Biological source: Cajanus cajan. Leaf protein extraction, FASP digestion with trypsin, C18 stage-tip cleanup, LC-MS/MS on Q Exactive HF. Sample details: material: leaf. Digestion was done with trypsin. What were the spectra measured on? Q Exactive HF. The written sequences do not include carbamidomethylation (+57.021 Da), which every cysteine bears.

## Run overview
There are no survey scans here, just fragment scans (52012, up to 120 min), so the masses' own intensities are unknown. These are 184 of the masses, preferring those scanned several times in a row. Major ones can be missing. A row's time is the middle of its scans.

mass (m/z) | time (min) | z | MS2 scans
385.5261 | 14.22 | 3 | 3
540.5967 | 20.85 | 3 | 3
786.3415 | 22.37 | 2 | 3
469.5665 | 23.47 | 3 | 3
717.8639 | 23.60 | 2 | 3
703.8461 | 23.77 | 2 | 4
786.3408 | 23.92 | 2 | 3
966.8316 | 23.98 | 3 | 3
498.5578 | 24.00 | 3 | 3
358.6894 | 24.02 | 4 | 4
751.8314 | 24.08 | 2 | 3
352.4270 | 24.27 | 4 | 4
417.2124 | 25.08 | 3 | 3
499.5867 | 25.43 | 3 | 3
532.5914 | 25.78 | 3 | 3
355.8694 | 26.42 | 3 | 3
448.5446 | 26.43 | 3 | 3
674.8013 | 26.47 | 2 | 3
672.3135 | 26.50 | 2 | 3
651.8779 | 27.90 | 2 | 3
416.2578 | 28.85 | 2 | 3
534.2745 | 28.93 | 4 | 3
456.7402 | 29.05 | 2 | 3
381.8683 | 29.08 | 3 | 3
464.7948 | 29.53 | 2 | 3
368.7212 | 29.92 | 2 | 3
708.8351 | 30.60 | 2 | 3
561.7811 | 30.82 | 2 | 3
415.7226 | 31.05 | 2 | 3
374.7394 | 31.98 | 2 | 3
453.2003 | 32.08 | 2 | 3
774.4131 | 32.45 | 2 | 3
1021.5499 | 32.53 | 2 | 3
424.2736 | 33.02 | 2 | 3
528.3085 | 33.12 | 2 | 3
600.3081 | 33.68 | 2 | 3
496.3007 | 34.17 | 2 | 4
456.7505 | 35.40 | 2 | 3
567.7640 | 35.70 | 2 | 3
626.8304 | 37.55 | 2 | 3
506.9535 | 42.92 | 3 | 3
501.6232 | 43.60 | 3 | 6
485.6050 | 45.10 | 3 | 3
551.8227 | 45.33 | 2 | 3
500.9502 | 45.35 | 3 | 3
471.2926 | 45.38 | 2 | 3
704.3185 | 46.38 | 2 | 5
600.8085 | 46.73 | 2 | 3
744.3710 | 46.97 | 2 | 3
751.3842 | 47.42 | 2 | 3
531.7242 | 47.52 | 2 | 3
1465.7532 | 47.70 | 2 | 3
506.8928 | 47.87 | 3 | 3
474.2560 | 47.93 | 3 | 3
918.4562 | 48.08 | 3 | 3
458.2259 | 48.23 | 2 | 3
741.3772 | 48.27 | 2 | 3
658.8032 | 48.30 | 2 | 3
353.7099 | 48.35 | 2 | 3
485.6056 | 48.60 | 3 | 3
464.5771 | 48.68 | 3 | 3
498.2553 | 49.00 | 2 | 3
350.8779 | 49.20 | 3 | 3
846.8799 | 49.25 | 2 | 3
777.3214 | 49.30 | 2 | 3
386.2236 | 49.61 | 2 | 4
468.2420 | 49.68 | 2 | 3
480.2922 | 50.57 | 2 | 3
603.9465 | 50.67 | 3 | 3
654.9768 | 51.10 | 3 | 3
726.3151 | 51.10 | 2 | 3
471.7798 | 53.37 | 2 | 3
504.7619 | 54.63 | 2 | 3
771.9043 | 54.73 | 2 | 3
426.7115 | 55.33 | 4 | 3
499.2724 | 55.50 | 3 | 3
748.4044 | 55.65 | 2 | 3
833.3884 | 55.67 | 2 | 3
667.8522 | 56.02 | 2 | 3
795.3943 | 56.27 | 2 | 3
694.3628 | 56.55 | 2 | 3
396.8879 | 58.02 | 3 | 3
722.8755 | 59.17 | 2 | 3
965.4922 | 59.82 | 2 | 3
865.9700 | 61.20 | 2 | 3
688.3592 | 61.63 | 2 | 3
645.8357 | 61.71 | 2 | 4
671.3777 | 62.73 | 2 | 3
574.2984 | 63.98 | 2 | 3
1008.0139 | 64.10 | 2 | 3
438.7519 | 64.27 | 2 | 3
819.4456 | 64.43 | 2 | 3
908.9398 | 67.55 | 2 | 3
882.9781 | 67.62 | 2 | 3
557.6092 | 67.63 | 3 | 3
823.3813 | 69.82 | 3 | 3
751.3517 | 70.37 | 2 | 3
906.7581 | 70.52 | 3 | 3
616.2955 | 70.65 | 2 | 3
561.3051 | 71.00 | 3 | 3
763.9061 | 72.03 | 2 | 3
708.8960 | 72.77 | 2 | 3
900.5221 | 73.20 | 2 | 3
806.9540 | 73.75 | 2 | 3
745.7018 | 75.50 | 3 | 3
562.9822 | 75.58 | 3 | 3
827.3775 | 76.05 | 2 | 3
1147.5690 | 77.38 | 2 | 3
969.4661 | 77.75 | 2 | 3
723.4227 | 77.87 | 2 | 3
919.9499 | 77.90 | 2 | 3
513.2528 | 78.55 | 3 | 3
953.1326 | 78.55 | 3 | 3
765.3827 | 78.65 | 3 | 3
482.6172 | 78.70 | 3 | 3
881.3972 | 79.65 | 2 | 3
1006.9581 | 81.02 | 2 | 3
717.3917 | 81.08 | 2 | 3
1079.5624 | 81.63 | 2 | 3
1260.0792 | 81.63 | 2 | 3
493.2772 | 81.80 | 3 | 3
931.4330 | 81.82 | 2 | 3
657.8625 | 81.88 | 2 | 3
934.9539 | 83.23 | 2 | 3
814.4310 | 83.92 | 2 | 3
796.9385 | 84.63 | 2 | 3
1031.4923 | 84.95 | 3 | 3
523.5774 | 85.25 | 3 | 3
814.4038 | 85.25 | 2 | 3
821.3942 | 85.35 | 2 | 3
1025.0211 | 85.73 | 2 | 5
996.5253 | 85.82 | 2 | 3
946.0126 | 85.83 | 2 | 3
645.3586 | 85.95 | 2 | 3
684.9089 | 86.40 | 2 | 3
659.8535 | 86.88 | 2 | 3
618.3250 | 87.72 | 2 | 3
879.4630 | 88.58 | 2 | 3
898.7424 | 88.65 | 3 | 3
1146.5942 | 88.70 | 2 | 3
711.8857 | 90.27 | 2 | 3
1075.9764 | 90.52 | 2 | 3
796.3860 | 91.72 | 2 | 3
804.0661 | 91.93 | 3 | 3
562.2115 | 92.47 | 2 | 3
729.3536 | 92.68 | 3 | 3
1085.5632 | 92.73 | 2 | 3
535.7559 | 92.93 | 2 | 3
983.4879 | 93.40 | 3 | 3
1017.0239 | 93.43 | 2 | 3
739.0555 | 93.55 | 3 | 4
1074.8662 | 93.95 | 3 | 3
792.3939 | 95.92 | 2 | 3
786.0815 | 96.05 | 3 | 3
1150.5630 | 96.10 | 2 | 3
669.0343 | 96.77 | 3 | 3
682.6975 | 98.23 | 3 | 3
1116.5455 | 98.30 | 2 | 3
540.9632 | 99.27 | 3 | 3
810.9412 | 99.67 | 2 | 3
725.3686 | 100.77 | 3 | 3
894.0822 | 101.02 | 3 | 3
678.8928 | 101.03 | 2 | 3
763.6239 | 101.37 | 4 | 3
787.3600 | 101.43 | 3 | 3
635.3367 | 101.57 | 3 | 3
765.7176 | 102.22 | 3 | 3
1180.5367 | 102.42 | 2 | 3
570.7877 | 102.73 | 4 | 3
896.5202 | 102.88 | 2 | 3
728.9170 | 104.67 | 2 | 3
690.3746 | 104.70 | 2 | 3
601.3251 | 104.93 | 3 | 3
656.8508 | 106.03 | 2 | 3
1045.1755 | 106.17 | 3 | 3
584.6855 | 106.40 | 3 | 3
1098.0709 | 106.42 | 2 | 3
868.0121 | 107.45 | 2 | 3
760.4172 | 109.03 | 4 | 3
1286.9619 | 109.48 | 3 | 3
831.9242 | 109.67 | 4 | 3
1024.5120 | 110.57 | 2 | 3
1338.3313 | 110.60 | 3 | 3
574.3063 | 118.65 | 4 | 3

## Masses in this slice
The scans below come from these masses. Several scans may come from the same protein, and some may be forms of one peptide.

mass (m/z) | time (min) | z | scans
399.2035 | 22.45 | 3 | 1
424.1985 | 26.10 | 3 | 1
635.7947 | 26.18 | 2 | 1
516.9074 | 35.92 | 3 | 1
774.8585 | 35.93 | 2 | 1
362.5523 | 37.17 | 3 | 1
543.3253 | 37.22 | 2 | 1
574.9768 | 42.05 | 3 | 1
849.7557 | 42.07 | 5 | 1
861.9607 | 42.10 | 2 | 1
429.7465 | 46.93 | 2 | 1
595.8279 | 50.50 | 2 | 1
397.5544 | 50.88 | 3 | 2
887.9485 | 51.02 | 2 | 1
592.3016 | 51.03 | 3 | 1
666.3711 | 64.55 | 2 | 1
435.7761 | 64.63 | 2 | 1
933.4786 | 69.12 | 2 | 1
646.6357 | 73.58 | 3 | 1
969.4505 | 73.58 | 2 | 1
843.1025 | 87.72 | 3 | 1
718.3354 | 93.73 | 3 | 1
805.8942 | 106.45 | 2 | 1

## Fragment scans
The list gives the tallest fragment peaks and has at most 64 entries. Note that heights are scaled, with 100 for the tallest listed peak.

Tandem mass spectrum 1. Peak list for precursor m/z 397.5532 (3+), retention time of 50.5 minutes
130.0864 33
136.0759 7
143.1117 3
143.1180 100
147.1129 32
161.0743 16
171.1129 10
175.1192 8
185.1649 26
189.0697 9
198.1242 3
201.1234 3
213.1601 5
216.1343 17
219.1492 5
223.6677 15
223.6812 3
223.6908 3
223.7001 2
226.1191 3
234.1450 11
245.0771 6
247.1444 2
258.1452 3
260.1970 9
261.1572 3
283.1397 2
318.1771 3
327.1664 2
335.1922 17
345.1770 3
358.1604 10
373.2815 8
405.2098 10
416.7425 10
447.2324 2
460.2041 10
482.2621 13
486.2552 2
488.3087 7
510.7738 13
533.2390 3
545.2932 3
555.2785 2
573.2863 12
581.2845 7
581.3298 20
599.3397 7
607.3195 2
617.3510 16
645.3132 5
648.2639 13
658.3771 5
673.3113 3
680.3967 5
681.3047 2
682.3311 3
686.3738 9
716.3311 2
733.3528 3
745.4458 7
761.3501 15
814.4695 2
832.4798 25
Suggested sequence: GIGMSKEDLIK
P(correct): 0.99
Assignments:
147.1129 → y1+ +K
260.1970 → y2+ +I
373.2815 → y3+ +L
488.3087 → y4+ +D
617.3510 → y5+ +E
745.4458 → y6+ +K
832.4798 → y7+ +S
416.7425 → y7++
482.2621 → y8++ +M
510.7738 → y9++ +G
171.1129 → b2+ +GI
130.0864 → y1-NH3+
599.3397 → y5-H2O+
814.4695 → y7-H2O+
143.1180 → a2+
161.0743 → internal GM-CO
189.0697 → internal GM
198.1242 → internal SK-H2O
216.1343 → internal SK
245.0771 → internal ED
258.1452 → internal KE
327.1664 → internal SKE-H2O
345.1770 → internal SKE
358.1604 → internal EDL
460.2041 → internal SKED
486.2552 → internal KEDL

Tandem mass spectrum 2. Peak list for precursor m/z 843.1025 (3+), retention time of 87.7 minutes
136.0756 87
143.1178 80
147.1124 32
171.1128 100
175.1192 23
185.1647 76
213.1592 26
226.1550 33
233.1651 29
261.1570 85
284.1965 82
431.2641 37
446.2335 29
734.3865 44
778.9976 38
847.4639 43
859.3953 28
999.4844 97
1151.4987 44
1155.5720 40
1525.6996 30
Suggested sequence: AVLFVPPKAPQDLYESYYNANK
P(correct): 0.90
Assignments:
147.1124 → y1+ +K
261.1570 → y2+ +N
446.2335 → y4+ +NA
859.3953 → y7+ +SYY
1151.4987 → y9+ +YE
999.4844 → y17++
171.1128 → b2+ +AV
284.1965 → b3+ +L
431.2641 → b4+ +F
143.1178 → a2+
185.1647 → internal VL-CO
213.1592 → internal VL
226.1550 → internal PK
136.0756 → imm Y

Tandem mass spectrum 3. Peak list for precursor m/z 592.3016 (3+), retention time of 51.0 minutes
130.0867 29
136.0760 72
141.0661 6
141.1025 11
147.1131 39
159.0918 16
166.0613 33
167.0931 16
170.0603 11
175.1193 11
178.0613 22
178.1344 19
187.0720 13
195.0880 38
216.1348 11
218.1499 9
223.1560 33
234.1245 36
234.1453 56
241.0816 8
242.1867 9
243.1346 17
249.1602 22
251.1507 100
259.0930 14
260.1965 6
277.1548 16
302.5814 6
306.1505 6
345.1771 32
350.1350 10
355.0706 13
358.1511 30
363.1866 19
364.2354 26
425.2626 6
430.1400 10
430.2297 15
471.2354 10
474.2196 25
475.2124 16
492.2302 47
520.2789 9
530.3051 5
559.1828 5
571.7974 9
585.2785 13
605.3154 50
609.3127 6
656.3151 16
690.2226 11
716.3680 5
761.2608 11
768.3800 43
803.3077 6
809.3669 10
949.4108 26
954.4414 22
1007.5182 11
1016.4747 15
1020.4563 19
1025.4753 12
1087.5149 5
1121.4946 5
Suggested sequence: LHLKEEAGEYLEESK
P(correct): 0.99
Assignments:
147.1131 → y1+ +K
234.1453 → y2+ +S
363.1866 → y3+ +E
492.2302 → y4+ +E
605.3154 → y5+ +L
768.3800 → y6+ +Y
954.4414 → y8+ +GE
1025.4753 → y9+ +A
251.1507 → b2+ +LH
364.2354 → b3+ +L
1007.5182 → b9+
130.0867 → y1-NH3+
216.1348 → y2-H2O+
345.1771 → y3-H2O+
474.2196 → y4-H2O+
223.1560 → a2+
187.0720 → internal GE
241.0816 → internal EE-H2O
242.1867 → internal LK
243.1346 → internal LE
249.1602 → internal YL-CO
259.0930 → internal EE
277.1548 → internal YL
350.1350 → internal GEY
136.0760 → imm Y

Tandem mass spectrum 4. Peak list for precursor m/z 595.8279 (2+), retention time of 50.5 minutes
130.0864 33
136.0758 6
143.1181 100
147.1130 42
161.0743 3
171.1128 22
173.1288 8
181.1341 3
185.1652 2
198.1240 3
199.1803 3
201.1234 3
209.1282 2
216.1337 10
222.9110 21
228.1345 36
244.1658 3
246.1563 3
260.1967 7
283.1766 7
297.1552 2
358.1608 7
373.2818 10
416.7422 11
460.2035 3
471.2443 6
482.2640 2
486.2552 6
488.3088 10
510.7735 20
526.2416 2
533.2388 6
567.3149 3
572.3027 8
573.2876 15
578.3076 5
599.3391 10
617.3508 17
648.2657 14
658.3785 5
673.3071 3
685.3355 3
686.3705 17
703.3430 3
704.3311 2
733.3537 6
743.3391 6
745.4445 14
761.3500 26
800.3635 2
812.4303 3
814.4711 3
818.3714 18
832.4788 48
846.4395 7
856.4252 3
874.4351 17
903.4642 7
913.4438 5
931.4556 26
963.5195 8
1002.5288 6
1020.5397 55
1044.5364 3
Same neutral mass as scan 1, in a different charge state and at about the same time. Shared peaks include that scan's y3+, y4+, y5+, y6+, y7+, y7++, y8++ and y9++.
Suggested sequence: GIGMSKEDLIK
P(correct): 0.99
Assignments:
147.1130 → y1+ +K
260.1967 → y2+ +I
373.2818 → y3+ +L
488.3088 → y4+ +D
617.3508 → y5+ +E
745.4445 → y6+ +K
832.4788 → y7+ +S
416.7422 → y7++
963.5195 → y8+ +M
482.2640 → y8++
1020.5397 → y9+ +G
510.7735 → y9++
567.3149 → y10++ +I
171.1128 → b2+ +GI
228.1345 → b3+ +G
703.3430 → b7+
818.3714 → b8+ +D
931.4556 → b9+ +L
1044.5364 → b10+ +I
130.0864 → y1-NH3+
599.3391 → y5-H2O+
814.4711 → y7-H2O+
1002.5288 → y9-H2O+
685.3355 → b7-H2O+
800.3635 → b8-H2O+
913.4438 → b9-H2O+
143.1181 → a2+
903.4642 → a9+
198.1240 → internal SK-H2O
216.1337 → internal SK
358.1608 → internal EDL
460.2035 → internal SKED
471.2443 → internal EDLI
486.2552 → internal KEDL

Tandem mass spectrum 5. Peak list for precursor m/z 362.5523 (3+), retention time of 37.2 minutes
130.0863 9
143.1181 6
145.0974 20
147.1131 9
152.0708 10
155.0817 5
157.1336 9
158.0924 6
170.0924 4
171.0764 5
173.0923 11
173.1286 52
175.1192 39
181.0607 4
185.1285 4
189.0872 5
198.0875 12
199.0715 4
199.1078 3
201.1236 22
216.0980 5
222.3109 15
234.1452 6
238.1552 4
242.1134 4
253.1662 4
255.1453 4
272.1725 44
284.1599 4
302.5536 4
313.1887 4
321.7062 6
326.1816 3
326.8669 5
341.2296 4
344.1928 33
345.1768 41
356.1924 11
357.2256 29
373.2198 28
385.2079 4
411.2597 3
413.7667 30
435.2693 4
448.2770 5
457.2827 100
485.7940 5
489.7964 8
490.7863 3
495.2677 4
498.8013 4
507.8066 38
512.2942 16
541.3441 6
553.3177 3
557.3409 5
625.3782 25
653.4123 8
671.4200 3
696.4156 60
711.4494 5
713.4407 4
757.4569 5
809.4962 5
Suggested sequence: ATSLALRPTR
P(correct): 0.99
Assignments:
175.1192 → y1+ +R
373.2198 → y3+ +PT
321.7062 → y5++ +LR
413.7667 → y7++ +LA
457.2827 → y8++ +S
507.8066 → y9++ +T
173.0923 → b2+ +AT
158.0924 → y1-NH3+
356.1924 → y3-NH3+
512.2942 → y4-NH3+
625.3782 → y5-NH3+
809.4962 → y7-NH3+
448.2770 → y8-H2O++
498.8013 → y9-H2O++
155.0817 → b2-H2O+
242.1134 → b3-H2O+
145.0974 → a2+
157.1336 → internal LA-CO
171.0764 → internal TS-H2O
173.1286 → internal SL-CO
185.1285 → internal LA
189.0872 → internal TS
199.1078 → internal PT
201.1236 → internal SL
341.2296 → internal ALR

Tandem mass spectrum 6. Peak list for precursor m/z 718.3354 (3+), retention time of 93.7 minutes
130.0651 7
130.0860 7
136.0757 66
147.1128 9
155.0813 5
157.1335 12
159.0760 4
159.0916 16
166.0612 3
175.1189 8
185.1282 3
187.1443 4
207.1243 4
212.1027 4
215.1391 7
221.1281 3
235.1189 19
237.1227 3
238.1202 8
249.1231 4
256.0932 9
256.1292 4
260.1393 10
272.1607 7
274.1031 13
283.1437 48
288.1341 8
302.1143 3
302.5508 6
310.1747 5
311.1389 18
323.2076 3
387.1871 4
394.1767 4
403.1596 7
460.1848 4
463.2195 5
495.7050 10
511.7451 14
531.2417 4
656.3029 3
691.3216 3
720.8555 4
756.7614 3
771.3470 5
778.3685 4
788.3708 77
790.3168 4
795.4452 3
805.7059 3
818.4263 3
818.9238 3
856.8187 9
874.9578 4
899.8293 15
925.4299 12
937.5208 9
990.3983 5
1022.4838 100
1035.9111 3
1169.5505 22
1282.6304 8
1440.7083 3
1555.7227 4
Suggested sequence: YFTWDSALFPHPQEMQR
P(correct): 0.99
Assignments:
175.1189 → y1+ +R
691.3216 → y5+
788.3708 → y6+ +P
925.4299 → y7+ +H
463.2195 → y7++
1022.4838 → y8+ +P
511.7451 → y8++
1169.5505 → y9+ +F
1282.6304 → y10+ +L
1440.7083 → y12+ +SA
720.8555 → y12++
1555.7227 → y13+ +D
778.3685 → y13++
311.1389 → b2+ +YF
771.3470 → y6-NH3+
394.1767 → b3-H2O+
283.1437 → a2+
157.1335 → internal AL-CO
159.0760 → internal SA
185.1282 → internal AL
207.1243 → internal PH-CO
221.1281 → internal FT-CO
235.1189 → internal PH
249.1231 → internal FT
256.0932 → internal DSA-H2O
260.1393 → internal TW-CO
272.1607 → internal SAL
274.1031 → internal DSA
288.1341 → internal TW
302.1143 → internal WD
387.1871 → internal DSAL
403.1596 → internal TWD
460.1848 → internal WDSA
136.0757 → imm Y
159.0916 → imm W

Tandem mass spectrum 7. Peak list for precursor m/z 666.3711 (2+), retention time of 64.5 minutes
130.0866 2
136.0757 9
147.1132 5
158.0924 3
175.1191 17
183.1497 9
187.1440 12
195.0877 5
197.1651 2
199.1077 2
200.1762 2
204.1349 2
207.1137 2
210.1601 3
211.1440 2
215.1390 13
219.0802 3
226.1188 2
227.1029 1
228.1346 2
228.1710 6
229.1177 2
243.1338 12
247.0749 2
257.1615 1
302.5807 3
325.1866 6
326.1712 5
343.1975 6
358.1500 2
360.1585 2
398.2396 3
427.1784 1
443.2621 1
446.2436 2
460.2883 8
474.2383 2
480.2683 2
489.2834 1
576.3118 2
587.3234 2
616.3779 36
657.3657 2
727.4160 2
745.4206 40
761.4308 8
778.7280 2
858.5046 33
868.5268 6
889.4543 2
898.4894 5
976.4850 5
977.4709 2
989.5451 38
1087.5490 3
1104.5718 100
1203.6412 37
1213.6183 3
Suggested sequence: no reliable match

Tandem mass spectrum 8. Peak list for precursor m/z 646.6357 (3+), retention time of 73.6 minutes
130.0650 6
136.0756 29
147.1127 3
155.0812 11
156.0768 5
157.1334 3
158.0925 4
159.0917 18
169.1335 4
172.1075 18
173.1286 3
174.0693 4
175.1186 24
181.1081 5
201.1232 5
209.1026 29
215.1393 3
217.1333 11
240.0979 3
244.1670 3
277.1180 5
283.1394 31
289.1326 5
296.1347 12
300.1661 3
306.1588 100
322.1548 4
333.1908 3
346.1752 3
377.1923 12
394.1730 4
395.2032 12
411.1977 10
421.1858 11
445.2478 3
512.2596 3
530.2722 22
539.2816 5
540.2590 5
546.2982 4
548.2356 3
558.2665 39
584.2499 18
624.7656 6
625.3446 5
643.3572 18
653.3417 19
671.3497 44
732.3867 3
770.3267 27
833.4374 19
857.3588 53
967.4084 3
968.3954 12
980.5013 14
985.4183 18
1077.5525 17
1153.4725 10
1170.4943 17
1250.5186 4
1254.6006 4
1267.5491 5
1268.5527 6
Suggested sequence: HASVYLPGQQSWYDMR
P(correct): 0.99
Assignments:
175.1186 → y1+ +R
306.1588 → y2+ +M
421.1858 → y3+ +D
584.2499 → y4+ +Y
770.3267 → y5+ +W
857.3588 → y6+ +S
985.4183 → y7+ +Q
1170.4943 → y9+ +GQ
1267.5491 → y10+ +P
209.1026 → b2+ +HA
296.1347 → b3+ +S
395.2032 → b4+ +V
558.2665 → b5+ +Y
671.3497 → b6+ +L
158.0925 → y1-NH3+
289.1326 → y2-NH3+
967.4084 → y7-H2O+
968.3954 → y7-NH3+
548.2356 → y8-H2O++
1153.4725 → y9-NH3+
1250.5186 → y10-NH3+
377.1923 → b4-H2O+
540.2590 → b5-H2O+
653.3417 → b6-H2O+
181.1081 → a2+
530.2722 → a5+
643.3572 → a6+
155.0812 → internal PG
283.1394 → internal PGQ
411.1977 → internal PGQQ
136.0756 → imm Y
159.0917 → imm W
1268.5527 → y10+ iso1

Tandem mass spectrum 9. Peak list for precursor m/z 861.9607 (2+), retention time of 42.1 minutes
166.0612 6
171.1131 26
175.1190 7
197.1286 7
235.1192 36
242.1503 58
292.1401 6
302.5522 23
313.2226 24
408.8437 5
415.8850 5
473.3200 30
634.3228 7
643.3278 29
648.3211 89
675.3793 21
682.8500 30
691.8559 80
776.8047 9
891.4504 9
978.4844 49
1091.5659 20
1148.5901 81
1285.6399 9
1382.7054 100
Suggested sequence: IGAVPHGLSTDSDVAKR
P(correct): 0.99
Assignments:
175.1190 → y1+ +R
473.3200 → y4+ +VAK
675.3793 → y6+ +SD
891.4504 → y8+ +TD
978.4844 → y9+ +S
1091.5659 → y10+ +L
1148.5901 → y11+ +G
1285.6399 → y12+ +H
643.3278 → y12++
1382.7054 → y13+ +P
691.8559 → y13++
171.1131 → b2+ +IG
242.1503 → b3+ +A
634.3228 → y12-H2O++
682.8500 → y13-H2O++
197.1286 → internal VP
235.1192 → internal PH
292.1401 → internal PHG

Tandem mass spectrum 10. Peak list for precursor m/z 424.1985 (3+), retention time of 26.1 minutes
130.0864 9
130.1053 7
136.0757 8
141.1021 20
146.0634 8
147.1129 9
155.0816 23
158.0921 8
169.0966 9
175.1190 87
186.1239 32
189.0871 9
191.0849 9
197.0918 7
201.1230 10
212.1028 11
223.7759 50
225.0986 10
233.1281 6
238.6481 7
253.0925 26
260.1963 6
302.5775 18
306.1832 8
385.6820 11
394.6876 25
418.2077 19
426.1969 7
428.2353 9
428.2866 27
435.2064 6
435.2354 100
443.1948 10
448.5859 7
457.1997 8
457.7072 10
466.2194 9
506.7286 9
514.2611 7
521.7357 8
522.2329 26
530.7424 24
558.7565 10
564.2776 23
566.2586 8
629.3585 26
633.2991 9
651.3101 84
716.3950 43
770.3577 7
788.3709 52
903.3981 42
Suggested sequence: GPNVDHSEPYR
P(correct): 0.99
Assignments:
175.1190 → y1+ +R
435.2354 → y3+ +PY
564.2776 → y4+ +E
651.3101 → y5+ +S
788.3709 → y6+ +H
394.6876 → y6++
903.3981 → y7+ +D
558.7565 → y9++ +NV
155.0816 → b2+ +GP
158.0921 → y1-NH3+
418.2077 → y3-NH3+
633.2991 → y5-H2O+
770.3577 → y6-H2O+
385.6820 → y6-H2O++
443.1948 → y7-H2O++
212.1028 → internal PN
225.0986 → internal HS
253.0925 → internal DH
426.1969 → internal PNVD
136.0757 → imm Y

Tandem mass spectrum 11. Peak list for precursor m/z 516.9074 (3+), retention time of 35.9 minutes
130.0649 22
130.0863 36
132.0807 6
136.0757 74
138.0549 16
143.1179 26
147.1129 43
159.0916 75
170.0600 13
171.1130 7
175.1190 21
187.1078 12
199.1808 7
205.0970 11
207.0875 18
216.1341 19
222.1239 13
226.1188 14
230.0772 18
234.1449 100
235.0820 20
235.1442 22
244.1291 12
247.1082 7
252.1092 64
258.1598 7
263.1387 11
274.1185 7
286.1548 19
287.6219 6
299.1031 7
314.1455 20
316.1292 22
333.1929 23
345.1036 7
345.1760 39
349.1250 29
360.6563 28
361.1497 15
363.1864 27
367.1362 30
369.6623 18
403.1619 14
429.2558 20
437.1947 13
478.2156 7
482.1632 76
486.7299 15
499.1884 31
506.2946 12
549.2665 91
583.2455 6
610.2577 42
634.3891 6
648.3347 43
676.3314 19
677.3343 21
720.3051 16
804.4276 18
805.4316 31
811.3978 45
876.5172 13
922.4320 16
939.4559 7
Suggested sequence: HNDDKQYVWESK
P(correct): 0.99
Assignments:
147.1129 → y1+ +K
234.1449 → y2+ +S
363.1864 → y3+ +E
549.2665 → y4+ +W
648.3347 → y5+ +V
811.3978 → y6+ +Y
939.4559 → y7+ +Q
252.1092 → b2+ +HN
367.1362 → b3+ +D
482.1632 → b4+ +D
610.2577 → b5+ +K
369.6623 → b6++ +Q
130.0863 → y1-NH3+
216.1341 → y2-H2O+
345.1760 → y3-H2O+
922.4320 → y7-NH3+
235.0820 → b2-NH3+
349.1250 → b3-H2O+
720.3051 → b6-H2O+
360.6563 → b6-H2O++
361.1497 → b6-NH3++
230.0772 → internal ND
235.1442 → internal YV-CO
244.1291 → internal DK
258.1598 → internal VW-CO
263.1387 → internal YV
286.1548 → internal VW
316.1292 → internal WE
345.1036 → internal NDD
403.1619 → internal WES
136.0757 → imm Y
159.0916 → imm W

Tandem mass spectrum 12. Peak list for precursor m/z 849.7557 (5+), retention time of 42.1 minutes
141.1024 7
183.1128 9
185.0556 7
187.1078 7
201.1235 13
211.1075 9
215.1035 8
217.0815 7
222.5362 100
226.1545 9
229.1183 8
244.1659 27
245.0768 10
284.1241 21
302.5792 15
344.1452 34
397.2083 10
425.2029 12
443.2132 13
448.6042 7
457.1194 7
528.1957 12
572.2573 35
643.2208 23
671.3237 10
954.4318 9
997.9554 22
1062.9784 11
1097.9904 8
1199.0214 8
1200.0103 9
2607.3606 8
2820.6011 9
Suggested sequence: EVDVEVPADEDDSSDEDDSAESTSKEESEDEDEEKKPK at M+2
P(correct): 0.90
Assignments:
244.1659 → y2+ +PK
997.9554 → y17++
1097.9904 → y19++ +AE
1199.0214 → y21++ +DS
229.1183 → b2+ +EV
344.1452 → b3+ +D
443.2132 → b4+ +V
572.2573 → b5+ +E
671.3237 → b6+ +V
954.4318 → b9+ +PAD
226.1545 → y2-H2O+
211.1075 → b2-H2O+
425.2029 → b4-H2O+
201.1235 → a2+
187.1078 → internal VD-CO
215.1035 → internal VD
217.0815 → internal ES
245.0768 → internal DE
284.1241 → internal PAD
397.2083 → internal EVPA
528.1957 → internal PADED
643.2208 → internal PADEDD

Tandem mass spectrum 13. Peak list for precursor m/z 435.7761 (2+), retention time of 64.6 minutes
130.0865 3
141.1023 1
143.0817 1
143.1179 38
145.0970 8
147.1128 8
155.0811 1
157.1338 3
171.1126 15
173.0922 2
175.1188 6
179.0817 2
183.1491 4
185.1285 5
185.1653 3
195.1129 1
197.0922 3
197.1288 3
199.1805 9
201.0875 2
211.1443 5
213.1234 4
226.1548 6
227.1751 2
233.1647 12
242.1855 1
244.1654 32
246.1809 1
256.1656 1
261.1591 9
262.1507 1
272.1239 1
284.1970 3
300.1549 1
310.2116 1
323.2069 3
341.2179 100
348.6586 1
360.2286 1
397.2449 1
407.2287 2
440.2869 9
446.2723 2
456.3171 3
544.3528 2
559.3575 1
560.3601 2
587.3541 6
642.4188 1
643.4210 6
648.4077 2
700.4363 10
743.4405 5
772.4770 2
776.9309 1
Compared with scan 2, this peptide measures about 1656.75 Da lighter. Recurring here: scan 2's b2+, b3+ and y1+.
Suggested sequence: AVLFVPPK
P(correct): 0.99
Assignments:
147.1128 → y1+ +K
244.1654 → y2+ +P
341.2179 → y3+ +P
440.2869 → y4+ +V
587.3541 → y5+ +F
700.4363 → y6+ +L
171.1126 → b2+ +AV
284.1970 → b3+ +L
130.0865 → y1-NH3+
226.1548 → y2-H2O+
323.2069 → y3-H2O+
143.1179 → a2+
195.1129 → internal PP
197.1288 → internal VP
233.1647 → internal LF-CO
261.1591 → internal LF
360.2286 → internal VLF

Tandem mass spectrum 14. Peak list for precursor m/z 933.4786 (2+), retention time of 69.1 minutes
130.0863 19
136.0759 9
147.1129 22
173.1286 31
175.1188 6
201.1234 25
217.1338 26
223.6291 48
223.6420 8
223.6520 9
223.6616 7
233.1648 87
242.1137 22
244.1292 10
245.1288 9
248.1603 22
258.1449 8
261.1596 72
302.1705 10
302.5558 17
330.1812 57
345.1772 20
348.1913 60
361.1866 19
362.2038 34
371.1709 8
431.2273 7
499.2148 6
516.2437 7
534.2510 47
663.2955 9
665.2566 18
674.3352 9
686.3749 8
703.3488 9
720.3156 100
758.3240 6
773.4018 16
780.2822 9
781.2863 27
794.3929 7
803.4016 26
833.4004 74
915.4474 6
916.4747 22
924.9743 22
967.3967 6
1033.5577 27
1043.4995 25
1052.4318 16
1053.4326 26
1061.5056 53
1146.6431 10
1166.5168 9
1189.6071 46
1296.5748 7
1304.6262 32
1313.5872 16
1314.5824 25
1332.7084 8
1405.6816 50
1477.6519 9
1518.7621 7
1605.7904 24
Suggested sequence: FLSLTDKEVLGEGDNTK
P(correct): 0.99
Assignments:
147.1129 → y1+ +K
248.1603 → y2+ +T
362.2038 → y3+ +N
534.2510 → y5+ +GD
663.2955 → y6+ +E
720.3156 → y7+ +G
833.4004 → y8+ +L
1061.5056 → y10+ +EV
1189.6071 → y11+ +K
1304.6262 → y12+ +D
1405.6816 → y13+ +T
703.3488 → y13++
1518.7621 → y14+ +L
1605.7904 → y15+ +S
803.4016 → y15++
261.1596 → b2+ +FL
348.1913 → b3+ +S
1033.5577 → b9+
1146.6431 → b10+ +L
1332.7084 → b12+ +GE
130.0863 → y1-NH3+
345.1772 → y3-NH3+
516.2437 → y5-H2O+
915.4474 → y9-NH3+
1043.4995 → y10-H2O+
794.3929 → y15-H2O++
330.1812 → b3-H2O+
916.4747 → b8-H2O+
233.1648 → a2+
173.1286 → internal LS-CO
201.1234 → internal LS
244.1292 → internal DK
258.1449 → internal KE
302.1705 → internal SLT

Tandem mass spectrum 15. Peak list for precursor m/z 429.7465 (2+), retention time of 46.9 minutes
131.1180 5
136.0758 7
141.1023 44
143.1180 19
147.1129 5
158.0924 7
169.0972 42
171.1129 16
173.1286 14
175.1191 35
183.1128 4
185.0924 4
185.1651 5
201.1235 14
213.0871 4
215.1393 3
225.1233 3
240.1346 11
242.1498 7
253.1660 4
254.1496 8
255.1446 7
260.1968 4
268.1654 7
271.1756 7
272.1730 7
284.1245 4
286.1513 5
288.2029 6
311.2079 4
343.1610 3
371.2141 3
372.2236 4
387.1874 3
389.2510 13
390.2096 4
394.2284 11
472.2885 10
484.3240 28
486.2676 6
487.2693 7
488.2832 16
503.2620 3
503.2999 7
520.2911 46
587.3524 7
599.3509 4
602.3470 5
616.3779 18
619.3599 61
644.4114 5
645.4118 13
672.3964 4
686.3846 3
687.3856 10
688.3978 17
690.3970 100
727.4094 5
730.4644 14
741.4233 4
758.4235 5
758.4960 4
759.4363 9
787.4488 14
Suggested sequence: APAVMTIR
P(correct): 0.99
Assignments:
175.1191 → y1+ +R
288.2029 → y2+ +I
389.2510 → y3+ +T
520.2911 → y4+ +M
619.3599 → y5+ +V
690.3970 → y6+ +A
787.4488 → y7+ +P
394.2284 → y7++
169.0972 → b2+ +AP
240.1346 → b3+ +A
158.0924 → y1-NH3+
271.1756 → y2-NH3+
372.2236 → y3-NH3+
503.2620 → y4-NH3+
141.1023 → a2+
143.1180 → internal AV-CO
171.1129 → internal AV
215.1393 → internal TI
268.1654 → internal PAV

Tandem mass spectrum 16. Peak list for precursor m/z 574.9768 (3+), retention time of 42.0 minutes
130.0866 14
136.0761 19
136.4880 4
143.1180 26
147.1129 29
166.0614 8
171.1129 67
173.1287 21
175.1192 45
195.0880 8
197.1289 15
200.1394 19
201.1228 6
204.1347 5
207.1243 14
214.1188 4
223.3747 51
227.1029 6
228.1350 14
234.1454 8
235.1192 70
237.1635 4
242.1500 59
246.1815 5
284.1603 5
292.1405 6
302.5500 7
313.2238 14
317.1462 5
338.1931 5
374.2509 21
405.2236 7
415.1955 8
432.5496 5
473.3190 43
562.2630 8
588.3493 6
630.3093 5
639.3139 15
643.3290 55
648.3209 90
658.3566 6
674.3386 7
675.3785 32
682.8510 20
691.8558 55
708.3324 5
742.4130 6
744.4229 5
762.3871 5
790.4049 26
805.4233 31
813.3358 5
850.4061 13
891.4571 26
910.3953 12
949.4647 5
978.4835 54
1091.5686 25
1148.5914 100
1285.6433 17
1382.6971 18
The same neutral mass as scan 9, in a different charge state and at about the same time. Shared peaks include that scan's y8+, y9+, y10+, y11+, y12+, y12++, y13+ and y13++.
Suggested sequence: IGAVPHGLSTDSDVAKR
P(correct): 0.99
Assignments:
175.1192 → y1+ +R
374.2509 → y3+ +AK
473.3190 → y4+ +V
237.1635 → y4++
588.3493 → y5+ +D
675.3785 → y6+ +S
338.1931 → y6++
790.4049 → y7+ +D
891.4571 → y8+ +T
978.4835 → y9+ +S
1091.5686 → y10+ +L
1148.5914 → y11+ +G
1285.6433 → y12+ +H
643.3290 → y12++
1382.6971 → y13+ +P
691.8558 → y13++
805.4233 → y16++ +GAV
171.1129 → b2+ +IG
242.1500 → b3+ +A
658.3566 → y6-NH3+
682.8510 → y13-H2O++
143.1180 → a2+
173.1287 → internal LS-CO
195.0880 → internal HG
197.1289 → internal VP
200.1394 → internal AK
201.1228 → internal LS
207.1243 → internal PH-CO
228.1350 → internal GAV
235.1192 → internal PH
292.1405 → internal PHG
405.2236 → internal AVPH

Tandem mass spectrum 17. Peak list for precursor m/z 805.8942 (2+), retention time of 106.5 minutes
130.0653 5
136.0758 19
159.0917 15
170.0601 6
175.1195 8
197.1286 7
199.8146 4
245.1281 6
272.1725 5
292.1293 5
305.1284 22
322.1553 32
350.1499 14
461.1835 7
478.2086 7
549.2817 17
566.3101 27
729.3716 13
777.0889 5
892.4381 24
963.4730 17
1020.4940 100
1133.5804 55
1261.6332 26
Suggested sequence: WYQIGAYYPFFR
P(correct): 0.99
Assignments:
175.1195 → y1+ +R
566.3101 → y4+ +PFF
729.3716 → y5+ +Y
892.4381 → y6+ +Y
963.4730 → y7+ +A
1020.4940 → y8+ +G
1133.5804 → y9+ +I
1261.6332 → y10+ +Q
350.1499 → b2+ +WY
478.2086 → b3+ +Q
549.2817 → y4-NH3+
461.1835 → b3-NH3+
322.1553 → a2+
245.1281 → internal PF
292.1293 → internal YQ
136.0758 → imm Y
159.0917 → imm W

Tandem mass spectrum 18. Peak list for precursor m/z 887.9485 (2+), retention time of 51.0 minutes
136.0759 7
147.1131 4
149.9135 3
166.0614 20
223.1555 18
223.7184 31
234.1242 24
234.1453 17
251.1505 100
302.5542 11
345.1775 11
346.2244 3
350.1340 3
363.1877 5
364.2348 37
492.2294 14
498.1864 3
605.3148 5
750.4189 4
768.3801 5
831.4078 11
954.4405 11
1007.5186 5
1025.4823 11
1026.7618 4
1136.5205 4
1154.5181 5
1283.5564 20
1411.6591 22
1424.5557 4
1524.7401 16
Same neutral mass as scan 3, in a different charge state and at about the same time. The peaks in common include scan 3's y1+, y2+, y3+, y4+, y5+, y6+, y8+ and y9+.
Suggested sequence: LHLKEEAGEYLEESK
P(correct): 0.99
Assignments:
147.1131 → y1+ +K
234.1453 → y2+ +S
363.1877 → y3+ +E
492.2294 → y4+ +E
605.3148 → y5+ +L
768.3801 → y6+ +Y
954.4405 → y8+ +GE
1025.4823 → y9+ +A
1154.5181 → y10+ +E
1283.5564 → y11+ +E
1411.6591 → y12+ +K
1524.7401 → y13+ +L
831.4078 → y14++ +H
251.1505 → b2+ +LH
364.2348 → b3+ +L
750.4189 → b6+ +KEE
1007.5186 → b9+ +AGE
345.1775 → y3-H2O+
1136.5205 → y10-H2O+
346.2244 → b3-H2O+
223.1555 → a2+
350.1340 → internal GEY
136.0759 → imm Y

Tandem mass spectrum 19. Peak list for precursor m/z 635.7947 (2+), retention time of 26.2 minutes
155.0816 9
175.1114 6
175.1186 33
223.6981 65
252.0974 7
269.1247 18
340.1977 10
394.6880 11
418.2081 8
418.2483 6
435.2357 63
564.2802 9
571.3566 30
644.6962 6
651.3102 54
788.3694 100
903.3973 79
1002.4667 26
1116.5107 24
The same neutral mass as scan 10, in a different charge state and at about the same time. Recurring here: that scan's b2+, y1+, y3+, y4+, y5+, y6+, y6++ and y7+.
Suggested sequence: GPNVDHSEPYR
P(correct): 0.99
Assignments:
175.1186 → y1+ +R
435.2357 → y3+ +PY
564.2802 → y4+ +E
651.3102 → y5+ +S
788.3694 → y6+ +H
394.6880 → y6++
903.3973 → y7+ +D
1002.4667 → y8+ +V
1116.5107 → y9+ +N
155.0816 → b2+ +GP
269.1247 → b3+ +N
418.2081 → y3-NH3+
252.0974 → b3-NH3+

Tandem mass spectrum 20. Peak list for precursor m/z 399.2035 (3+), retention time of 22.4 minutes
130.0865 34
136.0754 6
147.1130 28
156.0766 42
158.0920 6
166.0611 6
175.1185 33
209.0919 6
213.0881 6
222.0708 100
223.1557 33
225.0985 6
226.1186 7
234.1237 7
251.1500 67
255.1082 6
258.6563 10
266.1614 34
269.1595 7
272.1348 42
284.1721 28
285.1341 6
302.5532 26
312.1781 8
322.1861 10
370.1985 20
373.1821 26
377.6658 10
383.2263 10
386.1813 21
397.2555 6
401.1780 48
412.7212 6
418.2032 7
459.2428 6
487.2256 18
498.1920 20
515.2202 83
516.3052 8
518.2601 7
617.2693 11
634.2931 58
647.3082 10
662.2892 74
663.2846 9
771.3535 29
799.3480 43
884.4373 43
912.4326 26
Suggested sequence: RDENFHLHK
P(correct): 0.99
Assignments:
147.1130 → y1+ +K
284.1721 → y2+ +H
397.2555 → y3+ +L
272.1348 → b2+ +RD
401.1780 → b3+ +E
515.2202 → b4+ +N
662.2892 → b5+ +F
799.3480 → b6+ +H
912.4326 → b7+ +L
130.0865 → y1-NH3+
266.1614 → y2-H2O+
516.3052 → y4-H2O+
255.1082 → b2-NH3+
498.1920 → b4-NH3+
373.1821 → a3+
487.2256 → a4+
634.2931 → a5+
771.3535 → a6+
884.4373 → a7+

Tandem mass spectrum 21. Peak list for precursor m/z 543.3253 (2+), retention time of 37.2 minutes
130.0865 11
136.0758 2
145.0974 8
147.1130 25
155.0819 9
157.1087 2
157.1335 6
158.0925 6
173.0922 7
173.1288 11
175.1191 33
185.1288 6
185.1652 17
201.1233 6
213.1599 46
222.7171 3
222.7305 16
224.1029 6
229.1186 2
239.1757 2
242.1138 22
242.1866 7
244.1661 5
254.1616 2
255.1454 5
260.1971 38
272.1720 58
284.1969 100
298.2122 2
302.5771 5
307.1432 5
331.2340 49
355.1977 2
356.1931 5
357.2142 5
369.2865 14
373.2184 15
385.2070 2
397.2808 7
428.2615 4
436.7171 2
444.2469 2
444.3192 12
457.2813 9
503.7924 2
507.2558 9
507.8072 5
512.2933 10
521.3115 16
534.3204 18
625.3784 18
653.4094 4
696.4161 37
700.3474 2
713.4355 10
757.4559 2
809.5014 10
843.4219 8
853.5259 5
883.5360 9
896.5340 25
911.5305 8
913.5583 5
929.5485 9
The same neutral mass as scan 5, at another charge and at about the same time. The peaks in common include that scan's b2+, y1+, y3+, y8++ and y9++.
Suggested sequence: ATSLALRPTR
P(correct): 0.99
Assignments:
175.1191 → y1+ +R
373.2184 → y3+ +PT
913.5583 → y8+
457.2813 → y8++
507.8072 → y9++ +T
173.0922 → b2+ +AT
444.2469 → b5+ +SLA
713.4355 → b7+ +LR
357.2142 → b7++
911.5305 → b9+ +PT
157.1087 → y1-H2O+
158.0925 → y1-NH3+
356.1931 → y3-NH3+
512.2933 → y4-NH3+
625.3784 → y5-NH3+
809.5014 → y7-NH3+
896.5340 → y8-NH3+
155.0819 → b2-H2O+
242.1138 → b3-H2O+
355.1977 → b4-H2O+
145.0974 → a2+
883.5360 → a9+
534.3204 → precursor-H2O++
298.2122 → internal LAL

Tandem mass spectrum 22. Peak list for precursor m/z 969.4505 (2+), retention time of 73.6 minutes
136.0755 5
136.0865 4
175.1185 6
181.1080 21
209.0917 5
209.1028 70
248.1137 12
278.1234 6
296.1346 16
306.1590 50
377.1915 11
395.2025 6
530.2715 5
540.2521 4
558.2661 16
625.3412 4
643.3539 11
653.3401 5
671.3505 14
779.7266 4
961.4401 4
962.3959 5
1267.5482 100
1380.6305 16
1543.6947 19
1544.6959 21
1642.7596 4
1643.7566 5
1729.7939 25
Same neutral mass as scan 8, in a different charge state and at about the same time. Shared peaks include that scan's b2+, b3+, b4+, b5+, b6+, y1+, y2+ and y10+.
Suggested sequence: HASVYLPGQQSWYDMR
P(correct): 0.90
Assignments:
175.1185 → y1+ +R
306.1590 → y2+ +M
1267.5482 → y10+
1380.6305 → y11+ +L
1543.6947 → y12+ +Y
1642.7596 → y13+ +V
1729.7939 → y14+ +S
209.1028 → b2+ +HA
296.1346 → b3+ +S
395.2025 → b4+ +V
558.2661 → b5+ +Y
671.3505 → b6+ +L
278.1234 → b3-H2O+
377.1915 → b4-H2O+
540.2521 → b5-H2O+
653.3401 → b6-H2O+
181.1080 → a2+
530.2715 → a5+
643.3539 → a6+
136.0755 → imm Y
1544.6959 → y12+ iso1
1643.7566 → y13+ iso1

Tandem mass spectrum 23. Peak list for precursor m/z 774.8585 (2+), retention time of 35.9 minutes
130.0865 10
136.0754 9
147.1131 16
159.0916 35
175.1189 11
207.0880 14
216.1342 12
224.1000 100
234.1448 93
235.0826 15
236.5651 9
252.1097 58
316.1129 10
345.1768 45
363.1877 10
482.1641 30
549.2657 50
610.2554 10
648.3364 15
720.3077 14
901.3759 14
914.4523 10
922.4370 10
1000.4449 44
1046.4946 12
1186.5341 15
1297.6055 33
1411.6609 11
The same neutral mass as scan 11, in a different charge state and at about the same time. Shared peaks include scan 11's b2+, b4+, b5+, y1+, y2+, y3+, y4+ and y5+.
Suggested sequence: HNDDKQYVWESK
P(correct): 0.99
Assignments:
147.1131 → y1+ +K
234.1448 → y2+ +S
363.1877 → y3+ +E
549.2657 → y4+ +W
648.3364 → y5+ +V
1297.6055 → y10+
1411.6609 → y11+ +N
252.1097 → b2+ +HN
482.1641 → b4+ +DD
610.2554 → b5+ +K
901.3759 → b7+ +QY
1000.4449 → b8+ +V
1186.5341 → b9+ +W
130.0865 → y1-NH3+
216.1342 → y2-H2O+
345.1768 → y3-H2O+
922.4370 → y7-NH3+
235.0826 → b2-NH3+
720.3077 → b6-H2O+
136.0754 → imm Y
159.0916 → imm W

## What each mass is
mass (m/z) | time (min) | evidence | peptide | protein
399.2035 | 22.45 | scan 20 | RDENFHLHK | Probable glucan 1,3-alpha-glucosidase (A0A151RY22)
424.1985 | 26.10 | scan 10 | GPNVDHSEPYR | Probable glucan 1,3-alpha-glucosidase (A0A151RY22)
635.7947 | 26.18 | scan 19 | GPNVDHSEPYR | Probable glucan 1,3-alpha-glucosidase (A0A151RY22)
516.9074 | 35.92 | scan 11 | HNDDKQYVWESK | Endoplasmin homolog (A0A151R836)
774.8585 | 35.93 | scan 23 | HNDDKQYVWESK | Endoplasmin homolog (A0A151R836)
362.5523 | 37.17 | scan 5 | ATSLALRPTR | Probable glucan 1,3-alpha-glucosidase (A0A151RY22)
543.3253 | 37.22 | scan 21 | ATSLALRPTR | Probable glucan 1,3-alpha-glucosidase (A0A151RY22)
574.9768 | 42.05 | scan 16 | IGAVPHGLSTDSDVAKR | Endoplasmin homolog (A0A151R836)
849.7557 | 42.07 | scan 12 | EVDVEVPADEDDSSDEDDSAESTSKEESEDEDEEKKPK at M+2 | Endoplasmin homolog (A0A151R836)
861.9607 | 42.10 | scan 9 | IGAVPHGLSTDSDVAKR | Endoplasmin homolog (A0A151R836)
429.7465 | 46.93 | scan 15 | APAVMTIR | Probable glucan 1,3-alpha-glucosidase (A0A151RY22)
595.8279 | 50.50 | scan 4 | GIGMSKEDLIK | Endoplasmin homolog (A0A151R836)
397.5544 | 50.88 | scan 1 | GIGMSKEDLIK | Endoplasmin homolog (A0A151R836)
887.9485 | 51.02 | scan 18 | LHLKEEAGEYLEESK | Endoplasmin homolog (A0A151R836)
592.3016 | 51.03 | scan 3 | LHLKEEAGEYLEESK | Endoplasmin homolog (A0A151R836)
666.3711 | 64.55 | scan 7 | unlabelled | -
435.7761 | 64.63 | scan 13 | AVLFVPPK | Endoplasmin homolog (A0A151R836)
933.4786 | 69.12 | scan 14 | FLSLTDKEVLGEGDNTK | Endoplasmin homolog (A0A151R836)
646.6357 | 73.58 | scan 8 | HASVYLPGQQSWYDMR | Probable glucan 1,3-alpha-glucosidase (A0A151RY22)
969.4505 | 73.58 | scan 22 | HASVYLPGQQSWYDMR | Probable glucan 1,3-alpha-glucosidase (A0A151RY22)
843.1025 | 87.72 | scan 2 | AVLFVPPKAPQDLYESYYNANK | Endoplasmin homolog (A0A151R836)
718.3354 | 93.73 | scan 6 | YFTWDSALFPHPQEMQR | Probable glucan 1,3-alpha-glucosidase (A0A151RY22)
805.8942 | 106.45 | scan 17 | WYQIGAYYPFFR | Probable glucan 1,3-alpha-glucosidase (A0A151RY22)

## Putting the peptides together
- Scans 1, 2, 3, 4, 9, 11, 12, 13, 14, 16, 18 and 23: 8 peptides of Endoplasmin homolog (KK1_039948, A0A151R836). These scans cover residues 47-63, 121-137, 157-167, 216-227, 251-265, 288-325 and 390-411 of its 809 residues.
- Scans 5, 6, 8, 10, 15, 17, 19, 20, 21 and 22: 7 peptides of Probable glucan 1,3-alpha-glucosidase (KK1_030907, A0A151RY22). These scans cover residues 161-181, 288-304, 323-331, 513-524, 614-629 and 739-746 of its 761 residues.